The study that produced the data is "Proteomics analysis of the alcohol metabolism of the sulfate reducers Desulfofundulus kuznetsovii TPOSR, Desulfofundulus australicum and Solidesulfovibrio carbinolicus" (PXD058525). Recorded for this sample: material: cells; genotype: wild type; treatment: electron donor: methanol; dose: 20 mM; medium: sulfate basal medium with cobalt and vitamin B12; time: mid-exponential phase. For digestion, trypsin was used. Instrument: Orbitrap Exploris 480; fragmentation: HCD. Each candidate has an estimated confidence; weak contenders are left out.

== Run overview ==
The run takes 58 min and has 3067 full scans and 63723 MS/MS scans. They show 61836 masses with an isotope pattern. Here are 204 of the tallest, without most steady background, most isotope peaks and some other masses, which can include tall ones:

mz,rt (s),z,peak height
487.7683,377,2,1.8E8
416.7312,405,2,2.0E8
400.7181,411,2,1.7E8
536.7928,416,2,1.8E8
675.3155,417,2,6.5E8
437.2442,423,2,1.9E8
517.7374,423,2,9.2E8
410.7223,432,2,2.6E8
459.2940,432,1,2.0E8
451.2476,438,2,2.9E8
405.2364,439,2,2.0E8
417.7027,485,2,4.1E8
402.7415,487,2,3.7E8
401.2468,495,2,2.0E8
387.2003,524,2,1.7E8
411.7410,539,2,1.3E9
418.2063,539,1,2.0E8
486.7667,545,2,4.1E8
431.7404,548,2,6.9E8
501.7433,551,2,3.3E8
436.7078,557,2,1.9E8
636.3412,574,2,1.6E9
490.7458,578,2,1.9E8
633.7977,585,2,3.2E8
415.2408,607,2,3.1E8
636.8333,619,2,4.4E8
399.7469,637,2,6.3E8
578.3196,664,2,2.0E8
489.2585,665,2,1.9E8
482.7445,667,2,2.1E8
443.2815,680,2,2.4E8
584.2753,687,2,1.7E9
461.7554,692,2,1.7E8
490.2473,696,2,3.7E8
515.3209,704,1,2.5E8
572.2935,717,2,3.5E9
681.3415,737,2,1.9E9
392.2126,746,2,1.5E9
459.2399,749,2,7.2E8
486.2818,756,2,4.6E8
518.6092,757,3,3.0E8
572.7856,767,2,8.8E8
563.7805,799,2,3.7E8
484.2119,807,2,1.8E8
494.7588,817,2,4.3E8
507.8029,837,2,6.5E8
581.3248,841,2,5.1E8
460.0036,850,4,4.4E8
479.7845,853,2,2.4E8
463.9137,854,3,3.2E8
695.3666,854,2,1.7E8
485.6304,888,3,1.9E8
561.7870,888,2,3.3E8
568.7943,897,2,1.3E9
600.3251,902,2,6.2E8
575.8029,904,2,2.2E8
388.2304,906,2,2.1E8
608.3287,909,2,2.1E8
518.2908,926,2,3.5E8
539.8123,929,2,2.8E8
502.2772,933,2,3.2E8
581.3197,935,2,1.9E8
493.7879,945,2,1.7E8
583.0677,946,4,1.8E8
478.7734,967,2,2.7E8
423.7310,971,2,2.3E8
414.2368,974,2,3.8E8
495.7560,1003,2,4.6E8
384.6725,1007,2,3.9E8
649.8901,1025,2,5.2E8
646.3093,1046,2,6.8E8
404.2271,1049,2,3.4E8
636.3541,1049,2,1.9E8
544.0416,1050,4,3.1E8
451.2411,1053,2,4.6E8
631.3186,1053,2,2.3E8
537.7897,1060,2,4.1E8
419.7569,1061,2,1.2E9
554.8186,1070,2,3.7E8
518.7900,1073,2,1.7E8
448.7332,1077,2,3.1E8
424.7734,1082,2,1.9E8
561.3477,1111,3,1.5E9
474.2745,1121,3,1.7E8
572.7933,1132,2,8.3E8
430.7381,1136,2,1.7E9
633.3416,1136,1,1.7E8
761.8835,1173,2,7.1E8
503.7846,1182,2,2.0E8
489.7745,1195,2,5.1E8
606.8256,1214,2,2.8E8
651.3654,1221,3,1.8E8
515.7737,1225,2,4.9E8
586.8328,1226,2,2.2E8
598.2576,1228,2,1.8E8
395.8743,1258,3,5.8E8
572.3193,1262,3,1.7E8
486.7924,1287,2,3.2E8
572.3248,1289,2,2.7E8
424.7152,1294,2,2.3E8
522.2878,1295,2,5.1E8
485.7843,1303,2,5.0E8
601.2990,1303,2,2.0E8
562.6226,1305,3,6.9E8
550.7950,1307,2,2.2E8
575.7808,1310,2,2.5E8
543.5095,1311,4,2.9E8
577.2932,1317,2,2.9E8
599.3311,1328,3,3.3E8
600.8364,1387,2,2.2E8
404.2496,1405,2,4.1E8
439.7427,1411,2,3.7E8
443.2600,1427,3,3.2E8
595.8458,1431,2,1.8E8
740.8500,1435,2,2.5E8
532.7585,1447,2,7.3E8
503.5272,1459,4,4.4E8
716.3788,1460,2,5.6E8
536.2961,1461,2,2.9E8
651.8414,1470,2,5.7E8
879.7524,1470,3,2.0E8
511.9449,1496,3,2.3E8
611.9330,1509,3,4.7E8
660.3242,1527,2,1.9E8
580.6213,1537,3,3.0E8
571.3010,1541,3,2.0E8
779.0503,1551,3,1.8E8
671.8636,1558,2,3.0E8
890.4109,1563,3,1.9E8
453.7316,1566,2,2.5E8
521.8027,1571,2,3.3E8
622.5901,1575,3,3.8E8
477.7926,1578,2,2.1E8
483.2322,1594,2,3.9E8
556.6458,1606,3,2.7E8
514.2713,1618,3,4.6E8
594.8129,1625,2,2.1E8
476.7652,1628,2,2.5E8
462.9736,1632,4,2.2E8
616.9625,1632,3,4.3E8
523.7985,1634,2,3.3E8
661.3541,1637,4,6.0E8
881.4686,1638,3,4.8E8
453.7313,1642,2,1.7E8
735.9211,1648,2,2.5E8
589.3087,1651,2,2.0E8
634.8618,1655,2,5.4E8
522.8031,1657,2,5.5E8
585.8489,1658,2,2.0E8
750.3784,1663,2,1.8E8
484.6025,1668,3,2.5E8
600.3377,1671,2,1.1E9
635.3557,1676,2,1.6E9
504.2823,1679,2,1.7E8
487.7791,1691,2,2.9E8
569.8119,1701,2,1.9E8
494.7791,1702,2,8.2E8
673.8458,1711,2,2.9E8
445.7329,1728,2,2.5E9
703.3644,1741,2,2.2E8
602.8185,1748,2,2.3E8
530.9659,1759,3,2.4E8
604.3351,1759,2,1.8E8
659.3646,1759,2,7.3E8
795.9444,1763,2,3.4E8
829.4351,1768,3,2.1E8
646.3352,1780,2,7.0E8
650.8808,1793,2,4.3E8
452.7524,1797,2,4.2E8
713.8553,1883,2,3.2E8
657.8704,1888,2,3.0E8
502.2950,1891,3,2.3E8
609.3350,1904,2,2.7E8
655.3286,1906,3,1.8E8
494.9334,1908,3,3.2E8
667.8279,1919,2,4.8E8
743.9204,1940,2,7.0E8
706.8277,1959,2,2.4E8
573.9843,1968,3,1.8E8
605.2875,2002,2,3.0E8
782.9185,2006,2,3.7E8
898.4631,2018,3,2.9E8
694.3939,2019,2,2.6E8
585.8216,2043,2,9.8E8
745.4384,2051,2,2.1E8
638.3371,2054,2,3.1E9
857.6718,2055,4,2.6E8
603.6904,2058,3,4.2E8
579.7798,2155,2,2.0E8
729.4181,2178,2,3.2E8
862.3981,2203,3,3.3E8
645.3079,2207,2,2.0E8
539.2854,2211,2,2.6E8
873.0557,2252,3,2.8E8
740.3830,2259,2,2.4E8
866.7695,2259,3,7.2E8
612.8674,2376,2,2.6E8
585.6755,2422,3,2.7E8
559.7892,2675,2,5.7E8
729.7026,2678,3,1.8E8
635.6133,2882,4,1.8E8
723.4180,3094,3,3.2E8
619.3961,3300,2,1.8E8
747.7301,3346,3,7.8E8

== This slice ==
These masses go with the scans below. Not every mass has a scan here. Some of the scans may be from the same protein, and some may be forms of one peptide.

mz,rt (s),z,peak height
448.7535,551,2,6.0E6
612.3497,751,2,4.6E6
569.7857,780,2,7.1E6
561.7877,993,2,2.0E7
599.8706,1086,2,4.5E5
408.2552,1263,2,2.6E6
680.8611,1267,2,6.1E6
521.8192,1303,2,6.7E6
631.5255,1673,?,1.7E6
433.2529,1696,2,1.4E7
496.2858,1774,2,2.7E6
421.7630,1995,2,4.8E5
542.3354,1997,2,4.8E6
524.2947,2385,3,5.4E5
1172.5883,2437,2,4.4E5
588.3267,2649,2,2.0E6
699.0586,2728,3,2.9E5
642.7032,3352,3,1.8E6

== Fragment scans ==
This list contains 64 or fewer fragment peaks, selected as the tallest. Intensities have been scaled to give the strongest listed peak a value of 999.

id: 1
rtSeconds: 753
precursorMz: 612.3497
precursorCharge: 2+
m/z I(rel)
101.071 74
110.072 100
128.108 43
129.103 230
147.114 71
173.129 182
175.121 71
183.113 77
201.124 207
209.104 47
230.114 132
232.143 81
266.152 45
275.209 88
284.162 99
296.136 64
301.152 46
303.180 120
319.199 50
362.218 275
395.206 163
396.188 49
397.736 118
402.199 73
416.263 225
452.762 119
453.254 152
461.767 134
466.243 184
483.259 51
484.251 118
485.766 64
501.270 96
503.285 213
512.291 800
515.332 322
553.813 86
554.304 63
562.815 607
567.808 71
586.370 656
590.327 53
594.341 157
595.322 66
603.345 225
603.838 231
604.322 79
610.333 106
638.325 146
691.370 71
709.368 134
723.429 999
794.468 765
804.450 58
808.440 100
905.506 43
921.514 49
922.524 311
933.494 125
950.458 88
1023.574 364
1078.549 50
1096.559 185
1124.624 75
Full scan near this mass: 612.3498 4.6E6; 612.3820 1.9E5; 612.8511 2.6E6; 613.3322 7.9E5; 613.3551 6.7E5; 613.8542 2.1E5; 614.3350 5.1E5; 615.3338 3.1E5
Call: VTTQAHAVLAGR, confident, 99%
Source protein: UDP-N-acetylglucosamine--N-acetylmuramyl-(pentapeptide) pyrophosphoryl-undecaprenol N-acetylglucosamine transferase (murG, A0A4P6HJB8, Solidesulfovibrio carbinolicus)
Fragment matches:
immonium Q: 101.071
immonium H: 110.072
a2: 173.129
y1: 175.121
b2-H2O: 183.113
b2: 201.124
AH internal: 209.104
TQ internal: 230.114
y2: 232.143
b3-H2O: 284.162
TQA internal: 301.152
y3: 303.180
y7++: 362.218
y8++: 397.736
TTQA internal: 402.199
y4: 416.263
y9-NH3++: 453.254
y9++: 461.767
b5-H2O: 483.259
b5: 501.270
y10-H2O++: 503.285
y10++: 512.291
y5: 515.332
y11-H2O++: 553.813
y11-NH3++: 554.304
y11++: 562.815
y6: 586.370
p-H2O++: 603.345
p-NH3++: 603.838
a6: 610.333
b6: 638.325
b7: 709.368
y7: 723.429
y8: 794.468
b8: 808.440
y9-NH3: 905.506
b9: 921.514
y9: 922.524
y10: 1023.574
y11: 1124.624

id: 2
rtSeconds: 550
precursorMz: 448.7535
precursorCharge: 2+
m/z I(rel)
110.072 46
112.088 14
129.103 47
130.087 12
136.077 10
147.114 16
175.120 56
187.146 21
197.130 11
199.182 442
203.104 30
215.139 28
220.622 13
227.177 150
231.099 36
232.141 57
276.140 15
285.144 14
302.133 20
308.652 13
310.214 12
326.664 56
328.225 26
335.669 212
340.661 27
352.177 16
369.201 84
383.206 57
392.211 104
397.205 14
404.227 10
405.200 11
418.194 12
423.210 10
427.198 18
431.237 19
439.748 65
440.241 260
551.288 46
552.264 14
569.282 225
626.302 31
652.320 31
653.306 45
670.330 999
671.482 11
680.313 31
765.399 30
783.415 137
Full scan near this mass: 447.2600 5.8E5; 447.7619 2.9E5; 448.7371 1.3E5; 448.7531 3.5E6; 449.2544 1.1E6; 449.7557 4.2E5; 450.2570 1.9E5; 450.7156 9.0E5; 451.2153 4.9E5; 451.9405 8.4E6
Call: LLTEAHGR, confident, 99%
Source protein: Cobalamin biosynthesis protein CobW (C3Y92_08125, A0A4P6HJC7, Solidesulfovibrio carbinolicus)
Fragment matches:
immonium H: 110.072
immonium R-NH3: 112.088
y1: 175.120
LT-CO internal: 187.146
LT-H2O internal: 197.130
a2: 199.182
TE-CO internal: 203.104
LT internal: 215.139
y4++: 220.622
b2: 227.177
TE internal: 231.099
y2: 232.141
y5-H2O++: 276.140
y5++: 285.144
b3-H2O: 310.214
y6-H2O++: 326.664
b3: 328.225
y6++: 335.669
y3-NH3: 352.177
y3: 369.201
y7-H2O++: 383.206
y7++: 392.211
y4-NH3: 423.210
p-H2O++: 439.748
y4: 440.241
y5: 569.282
y6-H2O: 652.320
y6-NH3: 653.306
y6: 670.330
y7-H2O: 765.399
y7: 783.415

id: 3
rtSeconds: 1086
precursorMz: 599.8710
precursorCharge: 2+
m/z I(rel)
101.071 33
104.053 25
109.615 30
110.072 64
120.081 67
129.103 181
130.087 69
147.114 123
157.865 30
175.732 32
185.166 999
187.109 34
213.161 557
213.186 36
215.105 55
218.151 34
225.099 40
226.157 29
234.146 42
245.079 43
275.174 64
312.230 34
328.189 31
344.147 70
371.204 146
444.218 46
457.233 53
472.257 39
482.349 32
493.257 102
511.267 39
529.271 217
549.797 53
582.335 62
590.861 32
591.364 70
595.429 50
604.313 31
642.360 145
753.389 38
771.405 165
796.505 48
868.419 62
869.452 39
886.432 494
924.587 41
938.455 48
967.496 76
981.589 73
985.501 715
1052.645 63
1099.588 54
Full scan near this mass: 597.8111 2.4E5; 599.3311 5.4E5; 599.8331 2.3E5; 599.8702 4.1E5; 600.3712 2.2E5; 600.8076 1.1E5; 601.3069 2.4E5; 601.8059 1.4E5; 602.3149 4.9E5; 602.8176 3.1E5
Call: RLLVLGGSQGAK, confident, 99%
Source protein: UDP-N-acetylglucosamine--N-acetylmuramyl-(pentapeptide) pyrophosphoryl-undecaprenol N-acetylglucosamine transferase (murG, A0A4P6HJB8, Solidesulfovibrio carbinolicus)
Fragment matches:
immonium Q: 101.071
y1-H2O: 129.103
y1-NH3: 130.087
y1: 147.114
y2: 218.151
y3: 275.174
y5-H2O: 472.257
b4: 482.349
y6-H2O: 529.271
p-H2O++: 590.861
p-NH3++: 591.364
b5: 595.429
y7: 604.313
b8: 796.505
b10: 981.589

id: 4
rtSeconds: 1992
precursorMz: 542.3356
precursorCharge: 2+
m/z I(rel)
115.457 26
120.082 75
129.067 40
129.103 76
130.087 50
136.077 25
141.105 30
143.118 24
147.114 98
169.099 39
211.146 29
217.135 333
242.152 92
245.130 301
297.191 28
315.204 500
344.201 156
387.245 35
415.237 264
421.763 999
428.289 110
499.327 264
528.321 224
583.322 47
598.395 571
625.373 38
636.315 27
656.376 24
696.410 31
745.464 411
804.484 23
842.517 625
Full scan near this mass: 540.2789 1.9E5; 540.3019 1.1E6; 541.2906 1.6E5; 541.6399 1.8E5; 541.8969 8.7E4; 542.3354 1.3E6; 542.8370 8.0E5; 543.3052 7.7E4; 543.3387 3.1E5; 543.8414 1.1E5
Call: AGLPFVALPAK, confident, 99%
Source protein: UDP-N-acetylglucosamine--N-acetylmuramyl-(pentapeptide) pyrophosphoryl-undecaprenol N-acetylglucosamine transferase (murG, A0A4P6HJB8, Solidesulfovibrio carbinolicus)
Fragment matches:
immonium F: 120.082
b2: 129.067
y1-H2O: 129.103
y1-NH3: 130.087
PA-CO internal: 141.105
y1: 147.114
PA internal: 169.099
LP internal: 211.146
PF-CO internal: 217.135
b3: 242.152
PF internal: 245.130
y3: 315.204
PFV internal: 344.201
GLPF internal: 415.237
y8++: 421.763
y4: 428.289
y5: 499.327
PFVAL internal: 528.321
y6: 598.395
PFVALP internal: 625.373
b7: 656.376
y7: 745.464
y8: 842.517

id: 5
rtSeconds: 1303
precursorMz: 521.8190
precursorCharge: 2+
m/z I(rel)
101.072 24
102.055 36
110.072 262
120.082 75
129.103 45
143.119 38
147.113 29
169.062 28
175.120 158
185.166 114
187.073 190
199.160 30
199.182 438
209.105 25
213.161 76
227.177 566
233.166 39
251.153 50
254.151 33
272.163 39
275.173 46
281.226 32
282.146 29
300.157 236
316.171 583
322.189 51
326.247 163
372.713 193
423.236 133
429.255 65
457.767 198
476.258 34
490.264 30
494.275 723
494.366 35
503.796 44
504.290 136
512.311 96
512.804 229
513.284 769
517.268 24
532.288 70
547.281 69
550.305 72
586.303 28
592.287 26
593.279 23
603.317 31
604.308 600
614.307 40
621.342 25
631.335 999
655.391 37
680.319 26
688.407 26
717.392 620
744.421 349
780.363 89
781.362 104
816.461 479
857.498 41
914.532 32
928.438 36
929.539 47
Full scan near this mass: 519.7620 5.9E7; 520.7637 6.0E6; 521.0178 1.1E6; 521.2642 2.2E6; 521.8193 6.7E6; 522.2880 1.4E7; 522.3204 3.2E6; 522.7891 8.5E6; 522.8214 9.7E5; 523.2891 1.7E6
Relative to scan 3, the neutral mass is about 156.10 Da lighter. Shared peaks include that scan's y1, y3 and y7. Shifted by that mass: that scan's b4 to 326.247 (b3 here).
Call: LLVLGGSQGAK, confident, 99%
Source protein: UDP-N-acetylglucosamine--N-acetylmuramyl-(pentapeptide) pyrophosphoryl-undecaprenol N-acetylglucosamine transferase (murG, A0A4P6HJB8, Solidesulfovibrio carbinolicus)
Fragment matches:
immonium Q: 101.072
y1-H2O: 129.103
y1: 147.113
a2: 199.182
b2: 227.177
y3: 275.173
b3: 326.247
y5: 490.264
y6: 547.281
y7-H2O: 586.303
y7: 604.308
y8: 717.392
y9: 816.461
y10: 929.539
Likely interfering peptide: EGLLHATFR (2+), giving y1 175.120, b2 187.073, b3 300.157, y2 322.189, y3 423.236, y4 494.275, b5 550.305, b6 621.342, y5 631.335, y6 744.421, y7 857.498

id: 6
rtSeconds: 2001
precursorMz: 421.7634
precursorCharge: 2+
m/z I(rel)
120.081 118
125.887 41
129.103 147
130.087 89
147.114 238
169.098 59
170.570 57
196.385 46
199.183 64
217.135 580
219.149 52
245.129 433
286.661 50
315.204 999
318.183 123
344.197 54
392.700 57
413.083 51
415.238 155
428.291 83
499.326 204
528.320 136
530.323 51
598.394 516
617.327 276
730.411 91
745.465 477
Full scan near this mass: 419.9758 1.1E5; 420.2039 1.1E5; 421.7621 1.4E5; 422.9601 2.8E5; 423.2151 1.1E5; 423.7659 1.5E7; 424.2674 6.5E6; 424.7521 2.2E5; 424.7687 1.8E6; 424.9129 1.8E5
Compared with scan 4, this peptide measures about 241.14 Da lighter. Shared peaks include scan 4's y1, y3, y4, y5, y6 and y7. Moved by the same mass: that scan's b7 to 415.238 (b4 here).
Call: PFVALPAK, confident, 99%
Source protein: UDP-N-acetylglucosamine--N-acetylmuramyl-(pentapeptide) pyrophosphoryl-undecaprenol N-acetylglucosamine transferase (murG, A0A4P6HJB8, Solidesulfovibrio carbinolicus)
Fragment matches:
immonium F: 120.081
y1-H2O: 129.103
y1-NH3: 130.087
y1: 147.114
PA internal: 169.098
a2: 217.135
b2: 245.129
y3: 315.204
FVA internal: 318.183
b3: 344.197
b4: 415.238
y4: 428.291
y5: 499.326
b5: 528.320
y6: 598.394
y7: 745.465

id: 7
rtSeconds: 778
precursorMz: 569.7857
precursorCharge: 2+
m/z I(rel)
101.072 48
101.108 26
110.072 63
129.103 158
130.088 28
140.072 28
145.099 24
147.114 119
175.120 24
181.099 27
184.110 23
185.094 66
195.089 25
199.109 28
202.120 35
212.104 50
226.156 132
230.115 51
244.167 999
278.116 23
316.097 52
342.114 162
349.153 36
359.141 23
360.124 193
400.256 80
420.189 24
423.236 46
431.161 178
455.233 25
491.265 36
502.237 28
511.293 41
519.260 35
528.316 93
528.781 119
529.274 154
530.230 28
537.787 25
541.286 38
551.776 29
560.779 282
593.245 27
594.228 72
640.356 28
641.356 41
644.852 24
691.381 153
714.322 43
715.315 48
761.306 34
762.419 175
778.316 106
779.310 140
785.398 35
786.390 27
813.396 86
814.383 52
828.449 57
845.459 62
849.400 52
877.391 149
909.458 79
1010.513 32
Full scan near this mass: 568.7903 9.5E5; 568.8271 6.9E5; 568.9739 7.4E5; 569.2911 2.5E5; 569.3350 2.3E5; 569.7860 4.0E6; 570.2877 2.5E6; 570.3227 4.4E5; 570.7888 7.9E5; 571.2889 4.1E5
Call: QTM[Oxidation]AYQGVPK, confident, 99%
Source protein: 4Fe-4S ferredoxin (C3Y92_19010, A0A4P6HQ19, Solidesulfovibrio carbinolicus)
Fragment matches:
a1: 101.072
immonium K: 101.108
y1-H2O: 129.103
y1-NH3: 130.088
y1: 147.114
a2: 202.120
b2-H2O: 212.104
y2-H2O: 226.156
b2: 230.115
y2: 244.167
a3: 349.153
b3-H2O: 359.141
b3-NH3: 360.124
y4: 400.256
AYQG internal: 420.189
b4-NH3: 431.161
y8++: 455.233
y5-NH3: 511.293
y5: 528.316
p-CH4SO++: 537.787
p-H2O++: 560.779
b5-H2O: 593.245
b5-NH3: 594.228
y6: 691.381
y7: 762.419
b7-H2O: 778.316
b7-NH3: 779.310
y8-CH4SO: 845.459
b8-H2O: 877.391
y8: 909.458
y9: 1010.513

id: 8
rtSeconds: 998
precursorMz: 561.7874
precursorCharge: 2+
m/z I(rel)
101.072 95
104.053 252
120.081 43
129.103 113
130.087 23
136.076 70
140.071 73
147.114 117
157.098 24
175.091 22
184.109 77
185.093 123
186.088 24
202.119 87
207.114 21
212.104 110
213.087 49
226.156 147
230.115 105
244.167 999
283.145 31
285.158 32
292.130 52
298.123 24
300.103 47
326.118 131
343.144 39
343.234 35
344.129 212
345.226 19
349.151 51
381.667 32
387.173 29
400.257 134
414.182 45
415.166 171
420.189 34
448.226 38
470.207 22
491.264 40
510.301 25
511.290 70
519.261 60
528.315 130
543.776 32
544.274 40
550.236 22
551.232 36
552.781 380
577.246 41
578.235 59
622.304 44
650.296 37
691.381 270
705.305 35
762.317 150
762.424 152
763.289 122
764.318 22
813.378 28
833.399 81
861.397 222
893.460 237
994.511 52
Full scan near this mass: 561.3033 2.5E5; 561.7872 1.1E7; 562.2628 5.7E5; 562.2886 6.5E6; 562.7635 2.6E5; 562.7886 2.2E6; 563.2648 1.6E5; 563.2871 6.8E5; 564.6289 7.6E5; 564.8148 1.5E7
Relative to scan 7, the neutral mass is about 16.00 Da lighter. Recurring here: that scan's b2, y1, y2, y4, y5, y6 and y7. Shifted by that mass: scan 7's y8 to 893.460, y9 to 994.511.
Call: QTMAYQGVPK, confident, 99%
Source protein: 4Fe-4S ferredoxin (C3Y92_19010, A0A4P6HQ19, Solidesulfovibrio carbinolicus)
Fragment matches:
a1: 101.072
immonium M: 104.053
y1-H2O: 129.103
y1-NH3: 130.087
immonium Y: 136.076
y1: 147.114
GV internal: 157.098
QG internal: 186.088
a2: 202.119
b2-H2O: 212.104
b2-NH3: 213.087
y2-H2O: 226.156
b2: 230.115
y2: 244.167
QGV internal: 285.158
YQ internal: 292.130
b3-H2O: 343.144
y3: 343.234
b3-NH3: 344.129
YQG internal: 349.151
y4: 400.257
b4-H2O: 414.182
b4-NH3: 415.166
AYQG internal: 420.189
y5-NH3: 511.290
y5: 528.315
p-H2O++: 552.781
b5-H2O: 577.246
b5-NH3: 578.235
y6: 691.381
b6-H2O: 705.305
y7: 762.424
b8-H2O: 861.397
y8: 893.460
y9: 994.511

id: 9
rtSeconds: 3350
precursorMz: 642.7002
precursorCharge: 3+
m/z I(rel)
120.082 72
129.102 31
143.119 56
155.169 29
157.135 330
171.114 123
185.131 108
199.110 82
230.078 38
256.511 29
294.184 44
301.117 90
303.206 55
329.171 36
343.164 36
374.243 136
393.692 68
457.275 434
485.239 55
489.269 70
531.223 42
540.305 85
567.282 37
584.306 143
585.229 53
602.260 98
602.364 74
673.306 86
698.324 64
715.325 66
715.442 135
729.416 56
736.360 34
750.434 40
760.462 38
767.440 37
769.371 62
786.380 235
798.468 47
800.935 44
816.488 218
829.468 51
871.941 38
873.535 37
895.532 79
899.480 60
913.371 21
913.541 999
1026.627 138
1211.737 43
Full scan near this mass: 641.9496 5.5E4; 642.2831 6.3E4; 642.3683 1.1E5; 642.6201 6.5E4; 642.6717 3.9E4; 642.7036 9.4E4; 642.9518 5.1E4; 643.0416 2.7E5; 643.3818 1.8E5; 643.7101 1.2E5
Call: AINDAVMAILPTLLDAGVK with an M+1 precursor, confident, 99%
Source protein: UDP-N-acetylglucosamine--N-acetylmuramyl-(pentapeptide) pyrophosphoryl-undecaprenol N-acetylglucosamine transferase (murG, A0A4P6HJB8, Solidesulfovibrio carbinolicus)
Fragment matches:
y1-H2O: 129.102
AV-CO internal: 143.119
a2: 157.135
AV internal: 171.114
b2: 185.131
PT internal: 199.110
ND internal: 230.078
NDA internal: 301.117
y3: 303.206
IND internal: 343.164
y4: 374.243
y9++: 457.275
b5: 485.239
y5: 489.269
PTLLD internal: 540.305
b6-NH3: 567.282
b6: 584.306
y6: 602.364
b7-NH3: 698.324
y7: 715.442
b8-NH3: 769.371
b8: 786.380
y8-H2O: 798.468
y8: 816.488
y9-H2O: 895.532
b9: 899.480
y9: 913.541
y10: 1026.627

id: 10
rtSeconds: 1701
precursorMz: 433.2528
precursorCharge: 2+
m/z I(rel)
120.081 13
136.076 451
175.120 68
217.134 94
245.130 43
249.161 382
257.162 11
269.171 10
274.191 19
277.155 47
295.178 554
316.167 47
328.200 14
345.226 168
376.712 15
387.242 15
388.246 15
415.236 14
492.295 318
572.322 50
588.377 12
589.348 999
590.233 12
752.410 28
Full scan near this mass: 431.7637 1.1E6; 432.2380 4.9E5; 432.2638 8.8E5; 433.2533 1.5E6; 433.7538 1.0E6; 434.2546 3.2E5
Call: LYPFAVR, confident, 99%
Source protein: 4Fe-4S ferredoxin (C3Y92_19010, A0A4P6HQ19, Solidesulfovibrio carbinolicus)
Fragment matches:
immonium F: 120.081
immonium Y: 136.076
y1: 175.120
PF-CO internal: 217.134
PF internal: 245.130
a2: 249.161
y2-NH3: 257.162
y2: 274.191
b2: 277.155
y5++: 295.178
PFA internal: 316.167
y3-NH3: 328.200
y3: 345.226
y6++: 376.712
PFAV internal: 415.236
y4: 492.295
y5-NH3: 572.322
y5: 589.348
y6: 752.410

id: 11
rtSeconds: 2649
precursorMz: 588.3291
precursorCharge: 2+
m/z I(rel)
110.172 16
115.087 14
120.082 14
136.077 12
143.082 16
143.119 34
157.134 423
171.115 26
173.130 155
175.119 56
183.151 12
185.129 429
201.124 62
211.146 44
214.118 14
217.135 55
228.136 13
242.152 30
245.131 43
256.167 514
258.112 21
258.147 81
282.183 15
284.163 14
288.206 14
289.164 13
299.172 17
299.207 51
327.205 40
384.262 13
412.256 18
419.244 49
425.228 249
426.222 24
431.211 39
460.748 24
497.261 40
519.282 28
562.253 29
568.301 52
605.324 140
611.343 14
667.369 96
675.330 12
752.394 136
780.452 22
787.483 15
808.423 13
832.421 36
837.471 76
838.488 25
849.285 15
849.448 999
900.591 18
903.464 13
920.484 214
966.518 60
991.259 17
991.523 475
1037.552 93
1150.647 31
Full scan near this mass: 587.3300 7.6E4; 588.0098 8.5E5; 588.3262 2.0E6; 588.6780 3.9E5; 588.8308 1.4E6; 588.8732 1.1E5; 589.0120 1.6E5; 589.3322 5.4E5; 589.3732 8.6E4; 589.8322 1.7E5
Call: ALAAPFWMLR, confident, 99%
Source protein: UDP-N-acetylglucosamine--N-acetylmuramyl-(pentapeptide) pyrophosphoryl-undecaprenol N-acetylglucosamine transferase (murG, A0A4P6HJB8, Solidesulfovibrio carbinolicus)
Fragment matches:
AA-CO internal: 115.087
immonium F: 120.082
AA internal: 143.082
a2: 157.134
y1: 175.119
b2: 185.129
PF-CO internal: 217.135
PF internal: 245.131
b3: 256.167
y2: 288.206
a4: 299.207
b4: 327.205
y3: 419.244
y6++: 425.228
PFW internal: 431.211
y7++: 460.748
PFWM internal: 562.253
y4: 605.324
y5: 752.394
y6-NH3: 832.421
y6: 849.448
y7-NH3: 903.464
y7: 920.484
y8: 991.523

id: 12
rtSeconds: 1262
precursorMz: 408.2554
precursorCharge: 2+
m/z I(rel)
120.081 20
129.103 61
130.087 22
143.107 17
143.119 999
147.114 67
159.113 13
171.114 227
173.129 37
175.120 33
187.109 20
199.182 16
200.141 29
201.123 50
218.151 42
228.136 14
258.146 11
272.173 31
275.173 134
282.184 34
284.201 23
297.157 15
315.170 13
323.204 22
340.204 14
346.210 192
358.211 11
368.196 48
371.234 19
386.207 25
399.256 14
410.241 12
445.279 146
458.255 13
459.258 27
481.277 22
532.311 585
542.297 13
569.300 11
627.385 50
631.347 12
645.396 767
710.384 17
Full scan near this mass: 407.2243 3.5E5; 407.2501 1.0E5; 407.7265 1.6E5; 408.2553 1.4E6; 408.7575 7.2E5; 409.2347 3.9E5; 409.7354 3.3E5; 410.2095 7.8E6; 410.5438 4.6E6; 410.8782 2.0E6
Call: GILSVAGAK, confident, 99%
Source protein: Cobalamin biosynthesis protein CobW (C3Y92_08125, A0A4P6HJC7, Solidesulfovibrio carbinolicus)
Fragment matches:
y1-H2O: 129.103
y1-NH3: 130.087
a2: 143.119
y1: 147.114
SV-CO internal: 159.113
b2: 171.114
SV internal: 187.109
y2-H2O: 200.141
y2-NH3: 201.123
y2: 218.151
VAG internal: 228.136
y3-NH3: 258.146
y3: 275.173
b3: 284.201
SVAG internal: 315.170
y7++: 323.204
y4: 346.210
b4: 371.234
y5: 445.279
y6: 532.311
y7-H2O: 627.385
y7: 645.396

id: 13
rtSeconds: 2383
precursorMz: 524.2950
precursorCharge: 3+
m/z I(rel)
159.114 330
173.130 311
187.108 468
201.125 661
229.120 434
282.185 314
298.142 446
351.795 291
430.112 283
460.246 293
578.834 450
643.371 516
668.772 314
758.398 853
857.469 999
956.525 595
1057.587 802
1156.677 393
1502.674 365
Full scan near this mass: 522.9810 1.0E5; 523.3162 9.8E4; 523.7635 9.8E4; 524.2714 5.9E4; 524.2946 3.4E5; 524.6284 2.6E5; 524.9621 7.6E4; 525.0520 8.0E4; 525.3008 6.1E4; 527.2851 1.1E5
Call: LDSVVTVVDALHFR, confident, 99%
Source protein: Cobalamin biosynthesis protein CobW (C3Y92_08125, A0A4P6HJC7, Solidesulfovibrio carbinolicus)
Fragment matches:
SV-CO internal: 159.114
SV internal: 187.108
a2: 201.125
b2: 229.120
b3-H2O: 298.142
y10++: 578.834
y5: 643.371
y6: 758.398
y7: 857.469
y9: 1057.587

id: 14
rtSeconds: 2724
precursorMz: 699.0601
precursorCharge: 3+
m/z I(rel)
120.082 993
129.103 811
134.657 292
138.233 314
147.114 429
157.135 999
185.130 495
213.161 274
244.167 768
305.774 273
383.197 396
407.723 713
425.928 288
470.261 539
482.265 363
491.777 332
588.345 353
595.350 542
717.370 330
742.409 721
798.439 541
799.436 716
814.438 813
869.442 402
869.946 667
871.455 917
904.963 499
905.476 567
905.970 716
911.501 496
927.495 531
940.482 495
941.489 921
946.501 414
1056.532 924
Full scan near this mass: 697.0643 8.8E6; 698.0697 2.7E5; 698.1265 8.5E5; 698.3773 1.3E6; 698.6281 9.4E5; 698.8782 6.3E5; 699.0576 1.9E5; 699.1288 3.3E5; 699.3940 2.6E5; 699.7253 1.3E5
Call: LAPGLDVLFIGGAGPEGELAAK, fairly confident, 90%
Source protein: UDP-N-acetylglucosamine--N-acetylmuramyl-(pentapeptide) pyrophosphoryl-undecaprenol N-acetylglucosamine transferase (murG, A0A4P6HJB8, Solidesulfovibrio carbinolicus)
Fragment matches:
immonium F: 120.082
y1-H2O: 129.103
y1: 147.114
a2: 157.135
b2: 185.130
PGLD internal: 383.197
y8++: 407.723
PGLDV internal: 482.265
y6: 588.345
PGLDVL internal: 595.350
y7: 717.370
y8: 814.438
y9: 871.455
y12: 1056.532

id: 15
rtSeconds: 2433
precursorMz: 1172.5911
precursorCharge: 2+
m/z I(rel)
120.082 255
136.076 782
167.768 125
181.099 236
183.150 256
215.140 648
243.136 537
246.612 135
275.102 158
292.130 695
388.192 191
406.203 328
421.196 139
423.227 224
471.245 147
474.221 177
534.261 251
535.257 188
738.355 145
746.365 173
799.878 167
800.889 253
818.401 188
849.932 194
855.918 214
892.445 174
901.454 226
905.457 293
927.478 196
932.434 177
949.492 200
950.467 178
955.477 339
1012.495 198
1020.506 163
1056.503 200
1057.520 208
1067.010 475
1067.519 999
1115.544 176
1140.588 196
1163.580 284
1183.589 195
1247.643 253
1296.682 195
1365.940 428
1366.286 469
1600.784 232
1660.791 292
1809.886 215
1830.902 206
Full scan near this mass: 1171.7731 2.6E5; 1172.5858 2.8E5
Call: no peptide assigned

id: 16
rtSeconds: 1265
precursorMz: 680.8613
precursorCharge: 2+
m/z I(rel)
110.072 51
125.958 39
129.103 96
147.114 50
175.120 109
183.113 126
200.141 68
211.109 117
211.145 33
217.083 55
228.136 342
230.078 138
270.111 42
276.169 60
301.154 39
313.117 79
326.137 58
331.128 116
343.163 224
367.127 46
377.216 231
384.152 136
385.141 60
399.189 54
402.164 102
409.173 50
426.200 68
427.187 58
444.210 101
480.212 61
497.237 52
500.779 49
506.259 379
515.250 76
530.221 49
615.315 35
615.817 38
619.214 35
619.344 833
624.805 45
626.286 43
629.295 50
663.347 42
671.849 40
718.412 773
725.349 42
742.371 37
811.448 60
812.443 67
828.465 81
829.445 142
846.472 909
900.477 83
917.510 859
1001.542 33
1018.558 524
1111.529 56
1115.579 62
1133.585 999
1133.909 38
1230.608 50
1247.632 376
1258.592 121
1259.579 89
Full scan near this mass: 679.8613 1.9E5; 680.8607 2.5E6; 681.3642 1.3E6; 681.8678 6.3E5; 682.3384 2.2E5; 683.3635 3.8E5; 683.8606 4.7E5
Call: INDTAQVLETTR, confident, 99%
Source protein: Cobalamin biosynthesis protein CobW (C3Y92_08125, A0A4P6HJC7, Solidesulfovibrio carbinolicus)
Fragment matches:
y1: 175.120
a2: 200.141
b2-NH3: 211.109
DT internal: 217.083
b2: 228.136
ND internal: 230.078
y2: 276.169
TAQ internal: 301.154
NDT-H2O internal: 313.117
b3-NH3: 326.137
NDT internal: 331.128
b3: 343.163
y3: 377.216
NDTA internal: 402.164
b4-H2O: 426.200
b4-NH3: 427.187
b4: 444.210
b5-H2O: 497.237
y9-H2O++: 500.779
y4: 506.259
b5: 515.250
y11-H2O++: 615.315
y11-H2O++ isotope: 615.817
y5: 619.344
b6-NH3: 626.286
p-H2O++: 671.849
y6: 718.412
b7-NH3: 725.349
b7: 742.371
y7-H2O: 828.465
y7-NH3: 829.445
y7: 846.472
y8-NH3: 900.477
y8: 917.510
y9: 1018.558
y10-H2O: 1115.579
y10: 1133.585
y11-NH3: 1230.608
y11: 1247.632

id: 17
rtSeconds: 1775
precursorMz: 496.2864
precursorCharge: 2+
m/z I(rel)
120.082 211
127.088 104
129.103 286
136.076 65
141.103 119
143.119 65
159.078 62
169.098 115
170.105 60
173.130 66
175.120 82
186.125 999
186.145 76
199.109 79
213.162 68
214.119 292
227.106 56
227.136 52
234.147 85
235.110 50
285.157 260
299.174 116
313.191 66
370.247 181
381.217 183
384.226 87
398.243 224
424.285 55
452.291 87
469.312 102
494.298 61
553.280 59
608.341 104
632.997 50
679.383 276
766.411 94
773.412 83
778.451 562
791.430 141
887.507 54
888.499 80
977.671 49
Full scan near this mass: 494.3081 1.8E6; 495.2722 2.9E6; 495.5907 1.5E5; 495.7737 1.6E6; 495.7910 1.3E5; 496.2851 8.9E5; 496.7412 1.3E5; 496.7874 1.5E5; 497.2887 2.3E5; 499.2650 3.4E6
Call: NVVANLFSK, confident, 99%
Source protein: 4Fe-4S ferredoxin (C3Y92_19010, A0A4P6HQ19, Solidesulfovibrio carbinolicus)
Fragment matches:
immonium F: 120.082
y1-H2O: 129.103
a2: 186.125
b2: 214.119
y2: 234.147
FS internal: 235.110
VAN internal: 285.157
ANL internal: 299.174
b3: 313.191
y3: 381.217
b4: 384.226
VANL internal: 398.243
y4: 494.298
y5: 608.341
y6: 679.383
y7: 778.451

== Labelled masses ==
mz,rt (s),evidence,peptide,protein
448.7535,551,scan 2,LLTEAHGR,Cobalamin biosynthesis protein CobW (A0A4P6HJC7)
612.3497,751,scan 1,VTTQAHAVLAGR,murG
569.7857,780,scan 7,QTM[Oxidation]AYQGVPK,4Fe-4S ferredoxin (A0A4P6HQ19)
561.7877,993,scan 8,QTMAYQGVPK,4Fe-4S ferredoxin (A0A4P6HQ19)
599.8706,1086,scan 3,RLLVLGGSQGAK,murG
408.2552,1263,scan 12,GILSVAGAK,Cobalamin biosynthesis protein CobW (A0A4P6HJC7)
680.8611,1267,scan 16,INDTAQVLETTR,Cobalamin biosynthesis protein CobW (A0A4P6HJC7)
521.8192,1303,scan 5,LLVLGGSQGAK,murG
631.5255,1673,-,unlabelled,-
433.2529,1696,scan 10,LYPFAVR,4Fe-4S ferredoxin (A0A4P6HQ19)
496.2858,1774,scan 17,NVVANLFSK,4Fe-4S ferredoxin (A0A4P6HQ19)
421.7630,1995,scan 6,PFVALPAK,murG
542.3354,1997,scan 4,AGLPFVALPAK,murG
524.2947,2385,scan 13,LDSVVTVVDALHFR,Cobalamin biosynthesis protein CobW (A0A4P6HJC7)
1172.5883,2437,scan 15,unlabelled,-
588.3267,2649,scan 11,ALAAPFWMLR,murG
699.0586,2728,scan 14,LAPGLDVLFIGGAGPEGELAAK,murG
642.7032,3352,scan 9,AINDAVMAILPTLLDAGVK with an M+1 precursor,murG

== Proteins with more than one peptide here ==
- Scans 1, 3, 4, 5, 6, 9, 11 and 14: 8 peptides of UDP-N-acetylglucosamine--N-acetylmuramyl-(pentapeptide) pyrophosphoryl-undecaprenol N-acetylglucosamine transferase (murG, A0A4P6HJB8, Solidesulfovibrio carbinolicus). These scans cover residues 28-60, 69-78, 181-211 and 224-235 of its 368 residues.
- Scans 2, 12, 13 and 16: 4 peptides of Cobalamin biosynthesis protein CobW (C3Y92_08125, A0A4P6HJC7, Solidesulfovibrio carbinolicus). These scans cover residues 24-31, 119-132, 174-185 and 274-282 of its 336 residues.
- Scans 7, 8, 10 and 17: 3 peptides of 4Fe-4S ferredoxin (C3Y92_19010, A0A4P6HQ19, Solidesulfovibrio carbinolicus). These scans cover residues 7-15, 20-26 and 103-112 of its 120 residues.